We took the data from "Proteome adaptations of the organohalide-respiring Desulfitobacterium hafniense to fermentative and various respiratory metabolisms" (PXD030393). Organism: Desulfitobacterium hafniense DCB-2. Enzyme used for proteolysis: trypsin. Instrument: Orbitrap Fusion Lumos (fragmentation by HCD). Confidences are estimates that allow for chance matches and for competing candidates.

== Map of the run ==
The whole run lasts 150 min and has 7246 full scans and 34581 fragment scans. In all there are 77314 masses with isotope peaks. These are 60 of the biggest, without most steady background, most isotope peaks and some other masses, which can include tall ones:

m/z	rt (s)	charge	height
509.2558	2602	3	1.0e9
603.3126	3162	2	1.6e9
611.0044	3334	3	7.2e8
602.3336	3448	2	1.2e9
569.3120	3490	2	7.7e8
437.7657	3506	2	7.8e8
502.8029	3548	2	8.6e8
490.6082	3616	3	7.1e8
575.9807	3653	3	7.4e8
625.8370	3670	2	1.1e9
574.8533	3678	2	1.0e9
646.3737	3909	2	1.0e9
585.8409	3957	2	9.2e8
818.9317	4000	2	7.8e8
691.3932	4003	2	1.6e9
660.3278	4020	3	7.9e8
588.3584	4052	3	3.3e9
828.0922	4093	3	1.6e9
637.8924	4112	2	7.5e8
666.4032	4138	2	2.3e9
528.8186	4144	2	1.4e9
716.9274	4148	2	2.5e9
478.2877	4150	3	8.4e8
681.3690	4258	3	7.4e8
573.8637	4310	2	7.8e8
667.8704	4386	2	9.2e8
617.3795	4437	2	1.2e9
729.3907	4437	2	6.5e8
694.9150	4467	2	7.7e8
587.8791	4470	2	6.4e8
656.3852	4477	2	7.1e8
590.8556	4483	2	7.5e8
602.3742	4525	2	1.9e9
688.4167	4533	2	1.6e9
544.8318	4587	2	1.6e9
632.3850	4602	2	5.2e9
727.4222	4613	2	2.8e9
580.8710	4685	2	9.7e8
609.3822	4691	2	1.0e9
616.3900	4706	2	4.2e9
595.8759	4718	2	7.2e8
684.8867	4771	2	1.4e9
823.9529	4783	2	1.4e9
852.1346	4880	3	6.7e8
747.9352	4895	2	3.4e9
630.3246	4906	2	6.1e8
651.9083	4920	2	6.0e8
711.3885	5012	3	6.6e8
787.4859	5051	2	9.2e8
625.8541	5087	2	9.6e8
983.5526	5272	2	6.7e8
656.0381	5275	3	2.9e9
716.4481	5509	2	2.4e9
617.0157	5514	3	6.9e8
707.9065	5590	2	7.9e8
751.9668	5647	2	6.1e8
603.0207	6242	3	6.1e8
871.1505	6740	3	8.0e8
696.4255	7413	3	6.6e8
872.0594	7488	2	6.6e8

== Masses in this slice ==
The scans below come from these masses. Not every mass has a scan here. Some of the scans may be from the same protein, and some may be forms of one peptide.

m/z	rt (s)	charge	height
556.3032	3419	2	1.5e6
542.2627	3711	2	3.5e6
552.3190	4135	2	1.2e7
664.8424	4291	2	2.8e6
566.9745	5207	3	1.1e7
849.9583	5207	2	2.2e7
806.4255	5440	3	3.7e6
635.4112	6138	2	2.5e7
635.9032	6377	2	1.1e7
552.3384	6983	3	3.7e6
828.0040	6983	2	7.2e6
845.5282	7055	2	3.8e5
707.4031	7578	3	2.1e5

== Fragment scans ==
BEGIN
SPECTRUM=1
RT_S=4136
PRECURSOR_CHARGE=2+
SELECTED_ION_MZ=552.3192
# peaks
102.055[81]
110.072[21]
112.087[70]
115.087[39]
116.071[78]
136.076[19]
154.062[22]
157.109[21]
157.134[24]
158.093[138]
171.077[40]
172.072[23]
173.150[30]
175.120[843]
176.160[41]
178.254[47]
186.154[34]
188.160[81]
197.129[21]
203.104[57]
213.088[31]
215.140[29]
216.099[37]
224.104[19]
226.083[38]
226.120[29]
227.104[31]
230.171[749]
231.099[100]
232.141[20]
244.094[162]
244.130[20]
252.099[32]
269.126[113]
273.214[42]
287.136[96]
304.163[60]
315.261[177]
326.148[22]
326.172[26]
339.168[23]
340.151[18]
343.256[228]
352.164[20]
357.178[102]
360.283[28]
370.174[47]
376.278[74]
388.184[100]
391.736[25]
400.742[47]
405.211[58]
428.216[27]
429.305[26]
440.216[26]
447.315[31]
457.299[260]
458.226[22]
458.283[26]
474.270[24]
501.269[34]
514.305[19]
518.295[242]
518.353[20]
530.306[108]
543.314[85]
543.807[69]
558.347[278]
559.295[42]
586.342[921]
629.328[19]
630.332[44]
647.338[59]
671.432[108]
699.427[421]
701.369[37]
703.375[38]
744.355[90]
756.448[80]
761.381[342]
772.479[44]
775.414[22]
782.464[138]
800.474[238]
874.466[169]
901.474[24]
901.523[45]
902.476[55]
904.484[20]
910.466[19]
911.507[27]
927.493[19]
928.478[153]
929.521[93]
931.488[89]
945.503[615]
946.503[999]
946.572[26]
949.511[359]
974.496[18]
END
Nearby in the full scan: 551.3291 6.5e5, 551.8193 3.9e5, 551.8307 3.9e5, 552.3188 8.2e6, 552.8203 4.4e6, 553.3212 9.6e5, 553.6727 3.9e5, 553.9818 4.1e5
Top candidate: (tmt)-INELTER
Estimated probability: 99%
Peak identities:
102.055,Imm-E
112.087,Imm-R-NH3
157.109,y(1)-H2O
158.093,y(1)-NH3
175.120,y(1)
197.129,int(LT-H2O)
203.104,int(TE-CO)
213.088,int(TE-H2O)
215.140,int(LT)
216.099,int(NE-CO)
226.083,int(NE-H2O)
230.171,intact tag
231.099,int(TE)
244.094,int(NE)
287.136,y(2)-NH3
304.163,y(2)
315.261,a(1)
339.168,int(NEL-H2O)
343.256,b(1)
357.178,int(NEL)
388.184,y(3)-NH3
405.211,y(3)
429.305,a(2)
457.299,b(2)
458.226,int(NELT)
501.269,y(4)-NH3
518.295,y(4)
543.314,precursor-H2O++
543.807,precursor-NH3++
558.347,a(3)
586.342,b(3)
629.328,y(5)-H2O
647.338,y(5)
671.432,a(4)
699.427,b(4)
744.355,y(6)-NH3
761.381,y(6)
772.479,a(5)
782.464,b(5)-H2O
800.474,b(5)
901.523,a(6)
911.507,b(6)-H2O
929.521,b(6)

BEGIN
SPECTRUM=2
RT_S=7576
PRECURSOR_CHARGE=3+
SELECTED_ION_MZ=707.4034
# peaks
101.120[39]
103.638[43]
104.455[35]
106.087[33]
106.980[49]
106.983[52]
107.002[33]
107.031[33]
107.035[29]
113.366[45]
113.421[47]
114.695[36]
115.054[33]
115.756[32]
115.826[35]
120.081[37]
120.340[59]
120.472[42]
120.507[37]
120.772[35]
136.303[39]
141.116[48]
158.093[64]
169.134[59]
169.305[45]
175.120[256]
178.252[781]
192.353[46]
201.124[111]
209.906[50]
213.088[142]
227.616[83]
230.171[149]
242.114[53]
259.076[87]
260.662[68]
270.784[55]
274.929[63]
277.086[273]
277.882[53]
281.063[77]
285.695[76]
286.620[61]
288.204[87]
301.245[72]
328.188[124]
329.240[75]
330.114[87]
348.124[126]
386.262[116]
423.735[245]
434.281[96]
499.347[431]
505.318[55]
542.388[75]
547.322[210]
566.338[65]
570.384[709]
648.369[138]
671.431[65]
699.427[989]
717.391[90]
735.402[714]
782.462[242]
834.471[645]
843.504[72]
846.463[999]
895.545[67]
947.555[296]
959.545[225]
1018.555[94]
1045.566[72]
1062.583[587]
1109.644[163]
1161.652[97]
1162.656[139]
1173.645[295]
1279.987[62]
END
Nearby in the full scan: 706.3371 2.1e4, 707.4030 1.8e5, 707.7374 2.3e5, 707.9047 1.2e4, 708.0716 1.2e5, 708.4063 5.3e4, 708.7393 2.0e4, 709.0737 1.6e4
Top candidate: (tmt)-VGLAEM(ox)IVDIVSTGTTLR
Estimated probability: 99%
Peak identities:
158.093,y(1)-NH3
175.120,y(1)
230.171,intact tag
259.076,int(EM(ox)-H2O)
277.086,int(EM(ox))
288.204,y(2)
301.245,a(1)
328.188,int(IVD)
329.240,b(1)
330.114,int(AEM(ox)-H2O)
348.124,int(AEM(ox))
386.262,b(2)
499.347,b(3)
542.388,a(4)
547.322,y(5)
570.384,b(4)
648.369,y(6)
671.431,a(5)
699.427,b(5)
717.391,y(7)-H2O
735.402,y(7)
782.462,b(6)-CH4SO
834.471,y(8)
846.463,b(6)
895.545,b(7)-CH4SO
947.555,y(9)
959.545,b(7)
1045.566,y(10)-NH3
1062.583,y(10)
1109.644,b(9)-CH4SO
1161.652,y(11)
1162.656,y(11) isotope
1173.645,b(9)

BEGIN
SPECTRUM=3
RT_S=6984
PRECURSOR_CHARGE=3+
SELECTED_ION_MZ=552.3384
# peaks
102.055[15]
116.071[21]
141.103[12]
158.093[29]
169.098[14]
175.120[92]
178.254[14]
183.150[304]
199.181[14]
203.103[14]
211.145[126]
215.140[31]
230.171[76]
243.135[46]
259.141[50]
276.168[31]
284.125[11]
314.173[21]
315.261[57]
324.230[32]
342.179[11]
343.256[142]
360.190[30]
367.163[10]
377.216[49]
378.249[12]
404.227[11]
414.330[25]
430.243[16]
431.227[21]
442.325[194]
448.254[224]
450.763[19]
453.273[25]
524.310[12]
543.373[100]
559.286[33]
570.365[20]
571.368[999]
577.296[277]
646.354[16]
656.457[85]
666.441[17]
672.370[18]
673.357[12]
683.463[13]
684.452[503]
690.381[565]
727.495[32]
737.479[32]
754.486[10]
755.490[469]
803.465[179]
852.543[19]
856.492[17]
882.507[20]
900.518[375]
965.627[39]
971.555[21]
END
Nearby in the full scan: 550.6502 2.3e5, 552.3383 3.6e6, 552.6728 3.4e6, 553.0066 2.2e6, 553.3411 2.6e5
Top candidate: (tmt)-LVEIAPILEATTR
Estimated probability: 99%
Peak identities:
102.055,Imm-E
141.103,int(AP-CO)
158.093,y(1)-NH3
169.098,int(AP)
175.120,y(1)
183.150,int(PI-CO)
203.103,int(TT)
211.145,int(PI)
215.140,int(EI-CO)
230.171,intact tag
243.135,int(EI)
259.141,y(2)-NH3
276.168,y(2)
314.173,int(EIA)
315.261,a(1)
324.230,int(PIL)
343.256,b(1)
360.190,y(3)-NH3
377.216,y(3)
414.330,a(2)
430.243,y(4)-H2O
431.227,y(4)-NH3
442.325,b(2)
448.254,y(4)
450.763,y(8)++
453.273,int(PILE)
524.310,int(PILEA)
543.373,a(3)
559.286,y(5)-H2O
571.368,b(3)
577.296,y(5)
656.457,a(4)
666.441,b(4)-H2O
672.370,y(6)-H2O
673.357,y(6)-NH3
684.452,b(4)
690.381,y(6)
727.495,a(5)
737.479,b(5)-H2O
755.490,b(5)
803.465,y(7)
852.543,b(6)
882.507,y(8)-H2O
900.518,y(8)
965.627,b(7)
971.555,y(9)

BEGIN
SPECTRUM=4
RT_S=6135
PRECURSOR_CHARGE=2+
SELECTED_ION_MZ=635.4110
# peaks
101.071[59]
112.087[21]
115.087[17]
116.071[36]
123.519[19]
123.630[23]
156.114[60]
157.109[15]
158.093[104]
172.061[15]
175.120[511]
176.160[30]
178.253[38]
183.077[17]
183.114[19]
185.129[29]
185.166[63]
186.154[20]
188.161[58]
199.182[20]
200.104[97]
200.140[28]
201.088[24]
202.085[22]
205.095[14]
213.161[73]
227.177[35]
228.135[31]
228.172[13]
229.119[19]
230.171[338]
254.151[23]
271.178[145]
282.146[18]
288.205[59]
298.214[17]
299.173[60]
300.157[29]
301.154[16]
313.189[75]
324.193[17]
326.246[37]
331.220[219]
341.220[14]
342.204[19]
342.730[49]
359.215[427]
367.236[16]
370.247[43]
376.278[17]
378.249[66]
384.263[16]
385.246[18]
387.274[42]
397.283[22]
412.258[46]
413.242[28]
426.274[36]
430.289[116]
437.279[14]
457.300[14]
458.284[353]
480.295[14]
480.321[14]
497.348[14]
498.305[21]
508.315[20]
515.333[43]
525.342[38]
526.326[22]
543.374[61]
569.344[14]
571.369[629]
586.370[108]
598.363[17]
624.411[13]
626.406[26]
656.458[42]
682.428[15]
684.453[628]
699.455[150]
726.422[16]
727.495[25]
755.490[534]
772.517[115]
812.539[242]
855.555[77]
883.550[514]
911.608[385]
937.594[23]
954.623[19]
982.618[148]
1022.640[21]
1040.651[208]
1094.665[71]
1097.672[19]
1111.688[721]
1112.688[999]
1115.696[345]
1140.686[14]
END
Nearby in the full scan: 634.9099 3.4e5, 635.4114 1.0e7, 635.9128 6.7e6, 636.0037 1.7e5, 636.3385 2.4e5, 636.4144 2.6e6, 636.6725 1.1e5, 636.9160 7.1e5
Top candidate: (tmt)-EVLLAQVLR
Estimated probability: 99%
Peak identities:
101.071,Imm-Q
112.087,Imm-R-NH3
157.109,y(1)-H2O
158.093,y(1)-NH3
175.120,y(1)
185.129,int(LA)
185.166,int(VL-CO)
199.182,int(LL-CO)
200.104,int(AQ)
200.140,int(QV-CO)
213.161,int(VL)
227.177,int(LL)
228.135,int(QV)
230.171,intact tag
271.178,y(2)-NH3
288.205,y(2)
298.214,int(LLA)
299.173,int(AQV)
313.189,int(LAQ)
326.246,int(VLL)
331.220,a(1)
341.220,int(QVL)
359.215,b(1)
370.247,y(3)-NH3
387.274,y(3)
397.283,int(VLLA)
412.258,int(LAQV)
426.274,int(LLAQ)
430.289,a(2)
458.284,b(2)
498.305,y(4)-NH3
515.333,y(4)
543.374,a(3)
569.344,y(5)-NH3
571.369,b(3)
586.370,y(5)
626.406,precursor-H2O++
656.458,a(4)
682.428,y(6)-NH3
684.453,b(4)
699.455,y(6)
727.495,a(5)
755.490,b(5)
812.539,y(7)
855.555,a(6)
883.550,b(6)
911.608,y(8)
954.623,a(7)
982.618,b(7)

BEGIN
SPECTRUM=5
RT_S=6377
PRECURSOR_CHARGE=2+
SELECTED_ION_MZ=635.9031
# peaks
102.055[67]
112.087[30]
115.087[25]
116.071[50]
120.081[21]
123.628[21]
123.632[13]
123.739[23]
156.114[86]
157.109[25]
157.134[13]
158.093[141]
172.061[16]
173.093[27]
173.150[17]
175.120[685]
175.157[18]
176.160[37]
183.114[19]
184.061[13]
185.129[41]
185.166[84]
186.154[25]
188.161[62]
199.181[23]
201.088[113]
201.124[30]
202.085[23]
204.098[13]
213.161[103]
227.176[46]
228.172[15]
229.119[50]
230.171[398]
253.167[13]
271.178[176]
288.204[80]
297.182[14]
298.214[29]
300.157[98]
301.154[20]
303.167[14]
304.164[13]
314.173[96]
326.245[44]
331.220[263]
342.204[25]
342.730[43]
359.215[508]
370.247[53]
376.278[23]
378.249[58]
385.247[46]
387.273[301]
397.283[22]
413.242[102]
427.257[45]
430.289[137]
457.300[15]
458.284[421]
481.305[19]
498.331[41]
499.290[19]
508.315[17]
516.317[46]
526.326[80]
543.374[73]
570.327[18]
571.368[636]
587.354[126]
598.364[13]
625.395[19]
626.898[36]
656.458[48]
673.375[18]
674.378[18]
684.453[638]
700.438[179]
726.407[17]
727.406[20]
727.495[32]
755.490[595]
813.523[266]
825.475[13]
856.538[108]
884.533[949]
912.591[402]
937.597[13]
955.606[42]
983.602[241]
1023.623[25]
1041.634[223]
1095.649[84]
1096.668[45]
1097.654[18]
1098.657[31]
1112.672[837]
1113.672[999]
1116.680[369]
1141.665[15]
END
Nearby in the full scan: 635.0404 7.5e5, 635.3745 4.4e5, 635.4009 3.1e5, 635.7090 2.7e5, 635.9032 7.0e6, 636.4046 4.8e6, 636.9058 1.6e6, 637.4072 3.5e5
Against scan 4, the neutral mass is about 0.98 Da heavier. Recurring here: scan 4's b(1), b(2), b(3), b(4), b(5), y(1), y(2) and y(3). Moved by the same mass: scan 4's b(6) to 884.533, b(7) to 983.602, y(4) to 516.317, y(5) to 587.354, y(6) to 700.438.
Top candidate: (tmt)-EVLLAQ(deam)VLR
Estimated probability: 99%
Peak identities:
102.055,Imm-E
112.087,Imm-R-NH3
157.109,y(1)-H2O
157.134,int(LA-CO)
158.093,y(1)-NH3
173.093,int(AQ(deam)-CO)
175.120,y(1)
185.129,int(LA)
185.166,int(VL-CO)
199.181,int(LL-CO)
201.088,int(AQ(deam))
201.124,int(Q(deam)V-CO)
213.161,int(VL)
227.176,int(LL)
229.119,int(Q(deam)V)
230.171,intact tag
271.178,y(2)-NH3
288.204,y(2)
298.214,int(LLA)
300.157,int(AQ(deam)V)
314.173,int(LAQ(deam))
326.245,int(VLL)
331.220,a(1)
342.204,int(Q(deam)VL)
359.215,b(1)
370.247,y(3)-NH3
387.273,y(3)
397.283,int(VLLA)
413.242,int(LAQ(deam)V)
427.257,int(LLAQ(deam))
430.289,a(2)
458.284,b(2)
499.290,y(4)-NH3
516.317,y(4)
543.374,a(3)
570.327,y(5)-NH3
571.368,b(3)
587.354,y(5)
626.898,precursor-H2O++
656.458,a(4)
684.453,b(4)
700.438,y(6)
727.495,a(5)
755.490,b(5)
813.523,y(7)
856.538,a(6)
884.533,b(6)
912.591,y(8)
955.606,a(7)
983.602,b(7)

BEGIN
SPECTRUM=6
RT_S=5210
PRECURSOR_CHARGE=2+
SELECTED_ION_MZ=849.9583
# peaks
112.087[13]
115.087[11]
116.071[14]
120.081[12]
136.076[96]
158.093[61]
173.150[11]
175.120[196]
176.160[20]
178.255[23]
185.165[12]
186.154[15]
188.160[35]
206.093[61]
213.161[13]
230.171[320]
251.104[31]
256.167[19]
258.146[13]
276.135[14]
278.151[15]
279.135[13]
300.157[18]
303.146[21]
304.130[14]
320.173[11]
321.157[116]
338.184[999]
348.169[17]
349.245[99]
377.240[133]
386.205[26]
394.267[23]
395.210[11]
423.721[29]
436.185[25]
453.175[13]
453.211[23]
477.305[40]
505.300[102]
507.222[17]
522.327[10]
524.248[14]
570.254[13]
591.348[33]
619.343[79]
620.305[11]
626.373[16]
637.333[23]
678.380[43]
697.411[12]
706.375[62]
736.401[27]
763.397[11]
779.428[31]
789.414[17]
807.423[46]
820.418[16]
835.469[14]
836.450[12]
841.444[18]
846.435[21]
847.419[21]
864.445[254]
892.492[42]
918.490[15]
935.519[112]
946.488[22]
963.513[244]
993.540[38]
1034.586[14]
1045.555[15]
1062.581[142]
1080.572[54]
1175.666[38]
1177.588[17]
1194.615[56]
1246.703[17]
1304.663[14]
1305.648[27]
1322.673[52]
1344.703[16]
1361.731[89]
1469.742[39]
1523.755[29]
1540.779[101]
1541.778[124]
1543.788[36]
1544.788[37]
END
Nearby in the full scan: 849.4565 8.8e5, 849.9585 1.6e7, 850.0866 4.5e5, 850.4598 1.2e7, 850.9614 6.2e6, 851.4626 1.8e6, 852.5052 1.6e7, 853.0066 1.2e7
Top candidate: (tmt)-FQNSTGVVLADYR
Estimated probability: 99%
Peak identities:
112.087,Imm-R-NH3
120.081,Imm-F
136.076,Imm-Y
158.093,y(1)-NH3
175.120,y(1)
185.165,int(VL-CO)
213.161,int(VL)
230.171,intact tag
256.167,int(GVV)
258.146,int(TGV)
300.157,int(LAD)
320.173,y(2)-H2O
321.157,y(2)-NH3
338.184,y(2)
349.245,a(1)
377.240,b(1)
436.185,y(3)-NH3
453.211,y(3)
477.305,a(2)
505.300,b(2)
507.222,y(4)-NH3
524.248,y(4)
591.348,a(3)
619.343,b(3)
620.305,y(5)-NH3
637.333,y(5)
678.380,a(4)
706.375,b(4)
736.401,y(6)
779.428,a(5)
789.414,b(5)-H2O
807.423,b(5)
835.469,y(7)
836.450,a(6)
841.444,precursor-NH3++
846.435,b(6)-H2O
847.419,b(6)-NH3
864.445,b(6)
892.492,y(8)
935.519,a(7)
946.488,b(7)-NH3
963.513,b(7)
993.540,y(9)
1034.586,a(8)
1045.555,b(8)-NH3
1062.581,b(8)
1080.572,y(10)
1175.666,b(9)
1177.588,y(11)-NH3
1194.615,y(11)
1246.703,b(10)
1304.663,y(12)-H2O
1305.648,y(12)-NH3
1322.673,y(12)
1344.703,b(11)-NH3
1361.731,b(11)

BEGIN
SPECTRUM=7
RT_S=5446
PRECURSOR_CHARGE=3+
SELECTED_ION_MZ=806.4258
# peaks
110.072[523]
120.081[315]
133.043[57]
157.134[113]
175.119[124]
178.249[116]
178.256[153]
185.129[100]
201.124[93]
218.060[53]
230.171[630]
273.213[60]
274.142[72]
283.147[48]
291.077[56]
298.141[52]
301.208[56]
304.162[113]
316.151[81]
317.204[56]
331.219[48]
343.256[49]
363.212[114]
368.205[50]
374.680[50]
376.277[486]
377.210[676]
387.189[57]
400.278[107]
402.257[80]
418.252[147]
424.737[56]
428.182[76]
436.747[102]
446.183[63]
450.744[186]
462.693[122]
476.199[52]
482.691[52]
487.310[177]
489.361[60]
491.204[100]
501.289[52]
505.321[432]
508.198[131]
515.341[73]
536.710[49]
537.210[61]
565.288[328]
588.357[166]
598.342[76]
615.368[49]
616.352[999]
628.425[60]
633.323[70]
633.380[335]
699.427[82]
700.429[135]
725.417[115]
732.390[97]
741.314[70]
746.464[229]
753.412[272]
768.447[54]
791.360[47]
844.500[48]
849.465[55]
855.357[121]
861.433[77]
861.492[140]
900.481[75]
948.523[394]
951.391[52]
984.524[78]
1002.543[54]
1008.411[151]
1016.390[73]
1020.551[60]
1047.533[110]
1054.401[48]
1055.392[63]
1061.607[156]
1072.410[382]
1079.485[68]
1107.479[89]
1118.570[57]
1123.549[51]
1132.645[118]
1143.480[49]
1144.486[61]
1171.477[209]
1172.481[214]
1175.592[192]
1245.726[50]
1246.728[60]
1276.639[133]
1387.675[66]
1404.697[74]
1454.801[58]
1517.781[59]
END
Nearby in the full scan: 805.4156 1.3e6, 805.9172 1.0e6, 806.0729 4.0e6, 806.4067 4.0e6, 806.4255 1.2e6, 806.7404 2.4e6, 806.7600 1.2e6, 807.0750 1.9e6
Top candidate: (tmt)-AVSEHFLQTGASVEVSLEER
Estimated probability: 99%
Peak identities:
110.072,Imm-H
120.081,Imm-F
175.119,y(1)
230.171,intact tag
273.213,a(1)
298.141,int(VSE-H2O)
301.208,b(1)
304.162,y(2)
316.151,int(VSE)
368.205,b(5)-H2O++
377.210,b(5)++
387.189,int(ASVE)
400.278,b(2)
450.744,b(6)++
487.310,b(3)
588.357,a(4)
598.342,b(4)-H2O
616.352,b(4)
633.323,y(5)
725.417,a(5)
732.390,y(6)
753.412,b(5)
861.433,y(7)
900.481,b(6)
984.524,b(17)-NH3++
1047.533,y(9)
1118.570,y(10)
1175.592,y(11)
1276.639,y(12)
1387.675,y(13)-NH3
1404.697,y(13)
1517.781,y(14)

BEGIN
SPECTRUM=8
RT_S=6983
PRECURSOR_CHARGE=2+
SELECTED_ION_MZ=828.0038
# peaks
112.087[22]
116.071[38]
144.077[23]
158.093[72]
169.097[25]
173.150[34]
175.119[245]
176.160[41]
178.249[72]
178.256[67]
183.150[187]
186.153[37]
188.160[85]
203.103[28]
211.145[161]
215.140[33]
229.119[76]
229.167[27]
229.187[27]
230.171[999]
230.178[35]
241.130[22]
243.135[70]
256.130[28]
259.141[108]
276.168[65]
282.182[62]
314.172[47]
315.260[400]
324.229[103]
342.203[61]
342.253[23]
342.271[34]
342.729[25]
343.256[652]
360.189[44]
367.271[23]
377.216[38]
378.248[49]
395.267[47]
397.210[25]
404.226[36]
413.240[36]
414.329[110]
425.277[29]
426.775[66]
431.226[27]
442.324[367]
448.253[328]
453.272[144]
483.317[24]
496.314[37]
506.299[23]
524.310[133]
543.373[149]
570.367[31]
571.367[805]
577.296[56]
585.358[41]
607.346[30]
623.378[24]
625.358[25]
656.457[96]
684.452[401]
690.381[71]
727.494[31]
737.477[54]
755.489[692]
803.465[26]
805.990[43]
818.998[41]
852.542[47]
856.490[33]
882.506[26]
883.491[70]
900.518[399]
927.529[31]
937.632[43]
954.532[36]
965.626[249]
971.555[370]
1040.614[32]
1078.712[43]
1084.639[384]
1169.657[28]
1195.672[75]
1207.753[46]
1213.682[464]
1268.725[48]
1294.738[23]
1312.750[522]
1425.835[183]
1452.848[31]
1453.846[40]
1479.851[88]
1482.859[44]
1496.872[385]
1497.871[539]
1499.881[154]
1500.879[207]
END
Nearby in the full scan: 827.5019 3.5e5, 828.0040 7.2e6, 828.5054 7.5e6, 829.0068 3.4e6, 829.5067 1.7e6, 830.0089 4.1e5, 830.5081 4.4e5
The same neutral mass as scan 3, at another charge and at about the same time. Shared peaks include scan 3's y(2), y(3), y(4), y(5), y(6), y(7), y(8) and y(9).
Top candidate: (tmt)-LVEIAPILEATTR
Estimated probability: 99%
Peak identities:
112.087,Imm-R-NH3
158.093,y(1)-NH3
169.097,int(AP)
175.119,y(1)
183.150,int(PI-CO)
203.103,int(TT)
211.145,int(PI)
215.140,int(EI-CO)
229.119,int(VE)
230.171,intact tag
243.135,int(EI)
259.141,y(2)-NH3
276.168,y(2)
282.182,int(IAP)
314.172,int(EIA)
315.260,a(1)
324.229,int(PIL)
342.203,int(VEI)
343.256,b(1)
360.189,y(3)-NH3
377.216,y(3)
395.267,int(IAPI)
413.240,int(VEIA)
414.329,a(2)
431.226,y(4)-NH3
442.324,b(2)
448.253,y(4)
453.272,int(PILE)
524.310,int(PILEA)
543.373,a(3)
571.367,b(3)
577.296,y(5)
607.346,y(11)++
625.358,int(PILEAT)
656.457,a(4)
684.452,b(4)
690.381,y(6)
727.494,a(5)
737.477,b(5)-H2O
755.489,b(5)
803.465,y(7)
818.998,precursor-H2O++
852.542,b(6)
882.506,y(8)-H2O
883.491,y(8)-NH3
900.518,y(8)
937.632,a(7)
954.532,y(9)-NH3
965.626,b(7)
971.555,y(9)
1078.712,b(8)
1084.639,y(10)
1195.672,y(11)-H2O
1207.753,b(9)
1213.682,y(11)
1294.738,y(12)-H2O
1312.750,y(12)

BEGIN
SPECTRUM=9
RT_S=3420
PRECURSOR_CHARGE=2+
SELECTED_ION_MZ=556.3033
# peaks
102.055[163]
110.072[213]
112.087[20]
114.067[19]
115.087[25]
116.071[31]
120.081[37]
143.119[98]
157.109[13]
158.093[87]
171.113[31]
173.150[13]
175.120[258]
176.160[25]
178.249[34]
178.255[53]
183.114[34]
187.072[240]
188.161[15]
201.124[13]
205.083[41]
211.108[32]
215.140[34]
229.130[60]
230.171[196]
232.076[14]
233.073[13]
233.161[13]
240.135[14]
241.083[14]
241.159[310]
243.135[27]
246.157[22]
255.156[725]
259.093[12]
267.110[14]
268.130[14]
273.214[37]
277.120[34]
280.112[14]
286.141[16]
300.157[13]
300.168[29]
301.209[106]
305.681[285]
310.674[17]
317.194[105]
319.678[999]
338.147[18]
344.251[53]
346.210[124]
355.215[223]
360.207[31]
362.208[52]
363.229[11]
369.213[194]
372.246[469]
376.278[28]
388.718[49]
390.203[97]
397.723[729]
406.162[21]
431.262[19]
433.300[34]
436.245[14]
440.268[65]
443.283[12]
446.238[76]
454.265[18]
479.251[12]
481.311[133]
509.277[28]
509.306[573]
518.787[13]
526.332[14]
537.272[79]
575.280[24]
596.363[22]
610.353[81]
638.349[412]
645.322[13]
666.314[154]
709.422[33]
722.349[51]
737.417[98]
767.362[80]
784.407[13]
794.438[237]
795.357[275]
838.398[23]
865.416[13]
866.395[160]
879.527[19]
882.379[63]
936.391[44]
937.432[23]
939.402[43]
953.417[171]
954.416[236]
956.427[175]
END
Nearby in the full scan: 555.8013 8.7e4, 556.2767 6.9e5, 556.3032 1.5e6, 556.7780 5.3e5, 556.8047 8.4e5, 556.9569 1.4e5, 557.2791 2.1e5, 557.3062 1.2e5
Top candidate: (tmt)-AAHEVGIEG
Estimated probability: 99%
Peak identities:
102.055,Imm-E
110.072,Imm-H
143.119,int(GI-CO)
171.113,int(GI)
187.072,y(2)-H2O
205.083,y(2)
215.140,int(IE-CO)
230.171,intact tag
243.135,int(IE)
267.110,int(HE)
268.130,int(EVG-H2O)
273.214,a(1)
286.141,int(EVG)
300.157,y(3)-H2O
301.209,b(1)
310.674,b(4)-H2O++
319.678,b(4)++
338.147,int(AHE)
344.251,a(2)
360.207,b(5)-H2O++
369.213,b(5)++
372.246,b(2)
388.718,b(6)-H2O++
397.723,b(6)++
454.265,b(7)++
481.311,a(3)
509.306,b(3)
518.787,b(8)++
610.353,a(4)
638.349,b(4)
709.422,a(5)
722.349,y(7)-H2O
737.417,b(5)
794.438,b(6)

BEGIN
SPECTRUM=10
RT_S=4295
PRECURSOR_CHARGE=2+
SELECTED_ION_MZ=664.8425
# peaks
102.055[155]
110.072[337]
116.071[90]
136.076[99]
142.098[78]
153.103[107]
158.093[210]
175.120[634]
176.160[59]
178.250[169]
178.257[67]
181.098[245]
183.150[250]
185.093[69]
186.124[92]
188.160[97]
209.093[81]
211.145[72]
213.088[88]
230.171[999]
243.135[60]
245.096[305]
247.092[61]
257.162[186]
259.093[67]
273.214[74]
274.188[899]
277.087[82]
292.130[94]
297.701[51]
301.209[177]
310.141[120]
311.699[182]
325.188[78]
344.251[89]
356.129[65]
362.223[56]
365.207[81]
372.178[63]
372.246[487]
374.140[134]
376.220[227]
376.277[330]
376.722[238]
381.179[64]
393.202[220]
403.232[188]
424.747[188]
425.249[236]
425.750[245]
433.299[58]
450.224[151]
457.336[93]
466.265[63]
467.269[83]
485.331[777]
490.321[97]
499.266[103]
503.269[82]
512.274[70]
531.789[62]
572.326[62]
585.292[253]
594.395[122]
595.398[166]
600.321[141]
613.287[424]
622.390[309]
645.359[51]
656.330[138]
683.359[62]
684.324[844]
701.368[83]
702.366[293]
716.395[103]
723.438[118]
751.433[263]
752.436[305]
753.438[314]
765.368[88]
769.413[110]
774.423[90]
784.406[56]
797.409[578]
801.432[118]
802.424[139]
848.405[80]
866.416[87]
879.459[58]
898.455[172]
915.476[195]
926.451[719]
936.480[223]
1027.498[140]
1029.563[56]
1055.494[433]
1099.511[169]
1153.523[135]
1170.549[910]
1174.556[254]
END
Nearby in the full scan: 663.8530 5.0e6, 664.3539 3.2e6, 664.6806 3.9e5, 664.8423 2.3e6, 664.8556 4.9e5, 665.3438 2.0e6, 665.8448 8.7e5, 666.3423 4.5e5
Top candidate: (tmt)-M(diox)GYALEEVR
Estimated probability: 90%
Peak identities:
102.055,Imm-E
136.076,Imm-Y
158.093,y(1)-NH3
175.120,y(1)
230.171,intact tag
257.162,y(2)-NH3
274.188,y(2)
292.130,int(GYA)
365.207,a(1)
372.178,int(LEE)
393.202,b(1)
403.232,y(3)
450.224,b(2)
585.292,a(3)
613.287,b(3)
645.359,y(5)
656.330,precursor-NH3++
684.324,b(4)
716.395,y(6)
769.413,a(5)
797.409,b(5)
879.459,y(7)
898.455,a(6)
926.451,b(6)
936.480,y(8)
1027.498,a(7)
1055.494,b(7)

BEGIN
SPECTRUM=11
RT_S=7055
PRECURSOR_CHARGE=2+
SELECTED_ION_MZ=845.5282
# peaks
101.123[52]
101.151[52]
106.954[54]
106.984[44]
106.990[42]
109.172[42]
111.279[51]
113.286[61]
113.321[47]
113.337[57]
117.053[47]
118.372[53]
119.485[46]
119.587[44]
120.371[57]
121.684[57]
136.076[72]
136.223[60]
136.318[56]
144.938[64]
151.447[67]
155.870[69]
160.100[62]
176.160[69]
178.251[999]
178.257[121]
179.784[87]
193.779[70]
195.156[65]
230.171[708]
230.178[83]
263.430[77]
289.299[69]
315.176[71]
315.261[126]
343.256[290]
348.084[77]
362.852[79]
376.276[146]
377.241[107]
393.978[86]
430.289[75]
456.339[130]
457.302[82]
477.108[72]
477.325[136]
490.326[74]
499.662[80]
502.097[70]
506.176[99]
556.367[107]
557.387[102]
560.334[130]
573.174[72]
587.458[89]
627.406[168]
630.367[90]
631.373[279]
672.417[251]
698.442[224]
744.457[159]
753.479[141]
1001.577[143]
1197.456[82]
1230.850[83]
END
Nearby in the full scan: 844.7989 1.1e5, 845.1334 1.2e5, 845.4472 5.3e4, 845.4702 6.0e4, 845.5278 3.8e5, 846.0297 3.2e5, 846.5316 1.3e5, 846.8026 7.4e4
Top candidate: (tmt)-LLTDSLEVLTK(tmt)
Estimated probability: 90%
Peak identities:
230.171,intact tag
315.261,a(1)
343.256,b(1)
376.276,y(1)
456.339,b(2)
457.302,y(6)-H2O++
477.325,y(2)
557.387,b(3)
672.417,b(4)
1001.577,b(7)

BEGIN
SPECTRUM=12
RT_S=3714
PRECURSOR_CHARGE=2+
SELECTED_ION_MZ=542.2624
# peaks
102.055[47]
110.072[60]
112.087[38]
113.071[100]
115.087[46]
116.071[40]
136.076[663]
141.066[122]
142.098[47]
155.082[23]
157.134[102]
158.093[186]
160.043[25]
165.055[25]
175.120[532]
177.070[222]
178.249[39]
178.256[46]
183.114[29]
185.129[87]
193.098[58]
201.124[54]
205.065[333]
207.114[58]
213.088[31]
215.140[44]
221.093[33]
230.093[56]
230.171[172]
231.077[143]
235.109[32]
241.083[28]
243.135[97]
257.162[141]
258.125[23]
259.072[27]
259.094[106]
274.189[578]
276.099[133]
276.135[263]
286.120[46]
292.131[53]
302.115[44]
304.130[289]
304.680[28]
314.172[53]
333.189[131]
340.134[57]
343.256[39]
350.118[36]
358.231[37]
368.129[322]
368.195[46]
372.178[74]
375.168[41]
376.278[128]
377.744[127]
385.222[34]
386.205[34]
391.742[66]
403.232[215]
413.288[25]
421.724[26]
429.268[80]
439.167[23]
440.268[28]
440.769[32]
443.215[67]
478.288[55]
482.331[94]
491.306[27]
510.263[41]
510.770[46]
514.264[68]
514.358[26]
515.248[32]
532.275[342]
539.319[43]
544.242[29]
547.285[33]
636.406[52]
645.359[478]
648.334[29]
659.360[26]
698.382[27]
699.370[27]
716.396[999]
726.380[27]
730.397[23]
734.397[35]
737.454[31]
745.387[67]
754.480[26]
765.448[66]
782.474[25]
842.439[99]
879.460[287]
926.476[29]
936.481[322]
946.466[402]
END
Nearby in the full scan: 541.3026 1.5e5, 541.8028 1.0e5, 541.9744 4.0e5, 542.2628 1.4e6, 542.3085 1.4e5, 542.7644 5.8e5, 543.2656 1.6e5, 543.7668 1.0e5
Compared with scan 10, this peptide measures about 245.16 Da lighter. Shared peaks include that scan's y(1), y(2), y(3), y(5), y(6), y(7) and y(8). Shifted by that mass: scan 10's b(2) to 205.065, b(3) to 368.129, b(4) to 439.167.
Top candidate: M(ox)GYALEEVR
Estimated probability: 99%
Peak identities:
102.055,Imm-E
112.087,Imm-R-NH3
136.076,Imm-Y
141.066,b(2)-CH4SO
157.134,int(AL-CO)
158.093,y(1)-NH3
175.120,y(1)
177.070,a(2)
185.129,int(AL)
193.098,int(GY-CO)
205.065,b(2)
207.114,int(YA-CO)
215.140,int(LE-CO)
221.093,int(GY)
235.109,int(YA)
241.083,int(EE-H2O)
243.135,int(LE)
257.162,y(2)-NH3
258.125,y(4)-NH3++
259.094,int(EE)
274.189,y(2)
292.131,int(GYA)
304.130,b(3)-CH4SO
314.172,int(ALE)
340.134,a(3)
350.118,b(3)-H2O
368.129,b(3)
372.178,int(LEE)
375.168,b(4)-CH4SO
385.222,y(3)-H2O
386.205,y(3)-NH3
403.232,y(3)
439.167,b(4)
443.215,int(ALEE)
510.263,precursor-CH4SO++
514.264,y(4)-H2O
515.248,y(4)-NH3
532.275,y(4)
645.359,y(5)
698.382,y(6)-H2O
699.370,y(6)-NH3
716.396,y(6)
879.460,y(7)
936.481,y(8)

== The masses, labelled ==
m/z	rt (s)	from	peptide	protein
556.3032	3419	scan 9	(tmt)-AAHEVGIEG	rplJ
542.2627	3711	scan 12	M(ox)GYALEEVR	rplJ
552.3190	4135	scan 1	(tmt)-INELTER	hisG
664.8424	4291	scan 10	(tmt)-M(diox)GYALEEVR	rplJ
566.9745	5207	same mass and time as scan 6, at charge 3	(tmt)-FQNSTGVVLADYR	rplJ
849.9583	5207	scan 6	(tmt)-FQNSTGVVLADYR	rplJ
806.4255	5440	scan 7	(tmt)-AVSEHFLQTGASVEVSLEER	Oxidoreductase FAD/NAD(P)-binding domain protein (B8FT09)
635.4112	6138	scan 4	(tmt)-EVLLAQVLR	rplJ
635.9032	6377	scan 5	(tmt)-EVLLAQ(deam)VLR	rplJ
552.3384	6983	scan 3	(tmt)-LVEIAPILEATTR	hisG
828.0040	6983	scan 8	(tmt)-LVEIAPILEATTR	hisG
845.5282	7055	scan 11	(tmt)-LLTDSLEVLTK(tmt)	hisG
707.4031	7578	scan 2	(tmt)-VGLAEM(ox)IVDIVSTGTTLR	hisG

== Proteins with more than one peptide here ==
- Scans 1, 2, 3, 8 and 11: 4 peptides of ATP phosphoribosyltransferase (hisG, B8FP18). These scans cover residues 15-25, 160-177, 181-193 and 208-214 of its 223 residues.
- Scans 4, 5, 6, 9, 10 and 12: 4 peptides of Large ribosomal subunit protein uL10 (rplJ, B8G1V2). These scans cover residues 18-30, 62-70, 131-139 and 159-167 of its 174 residues.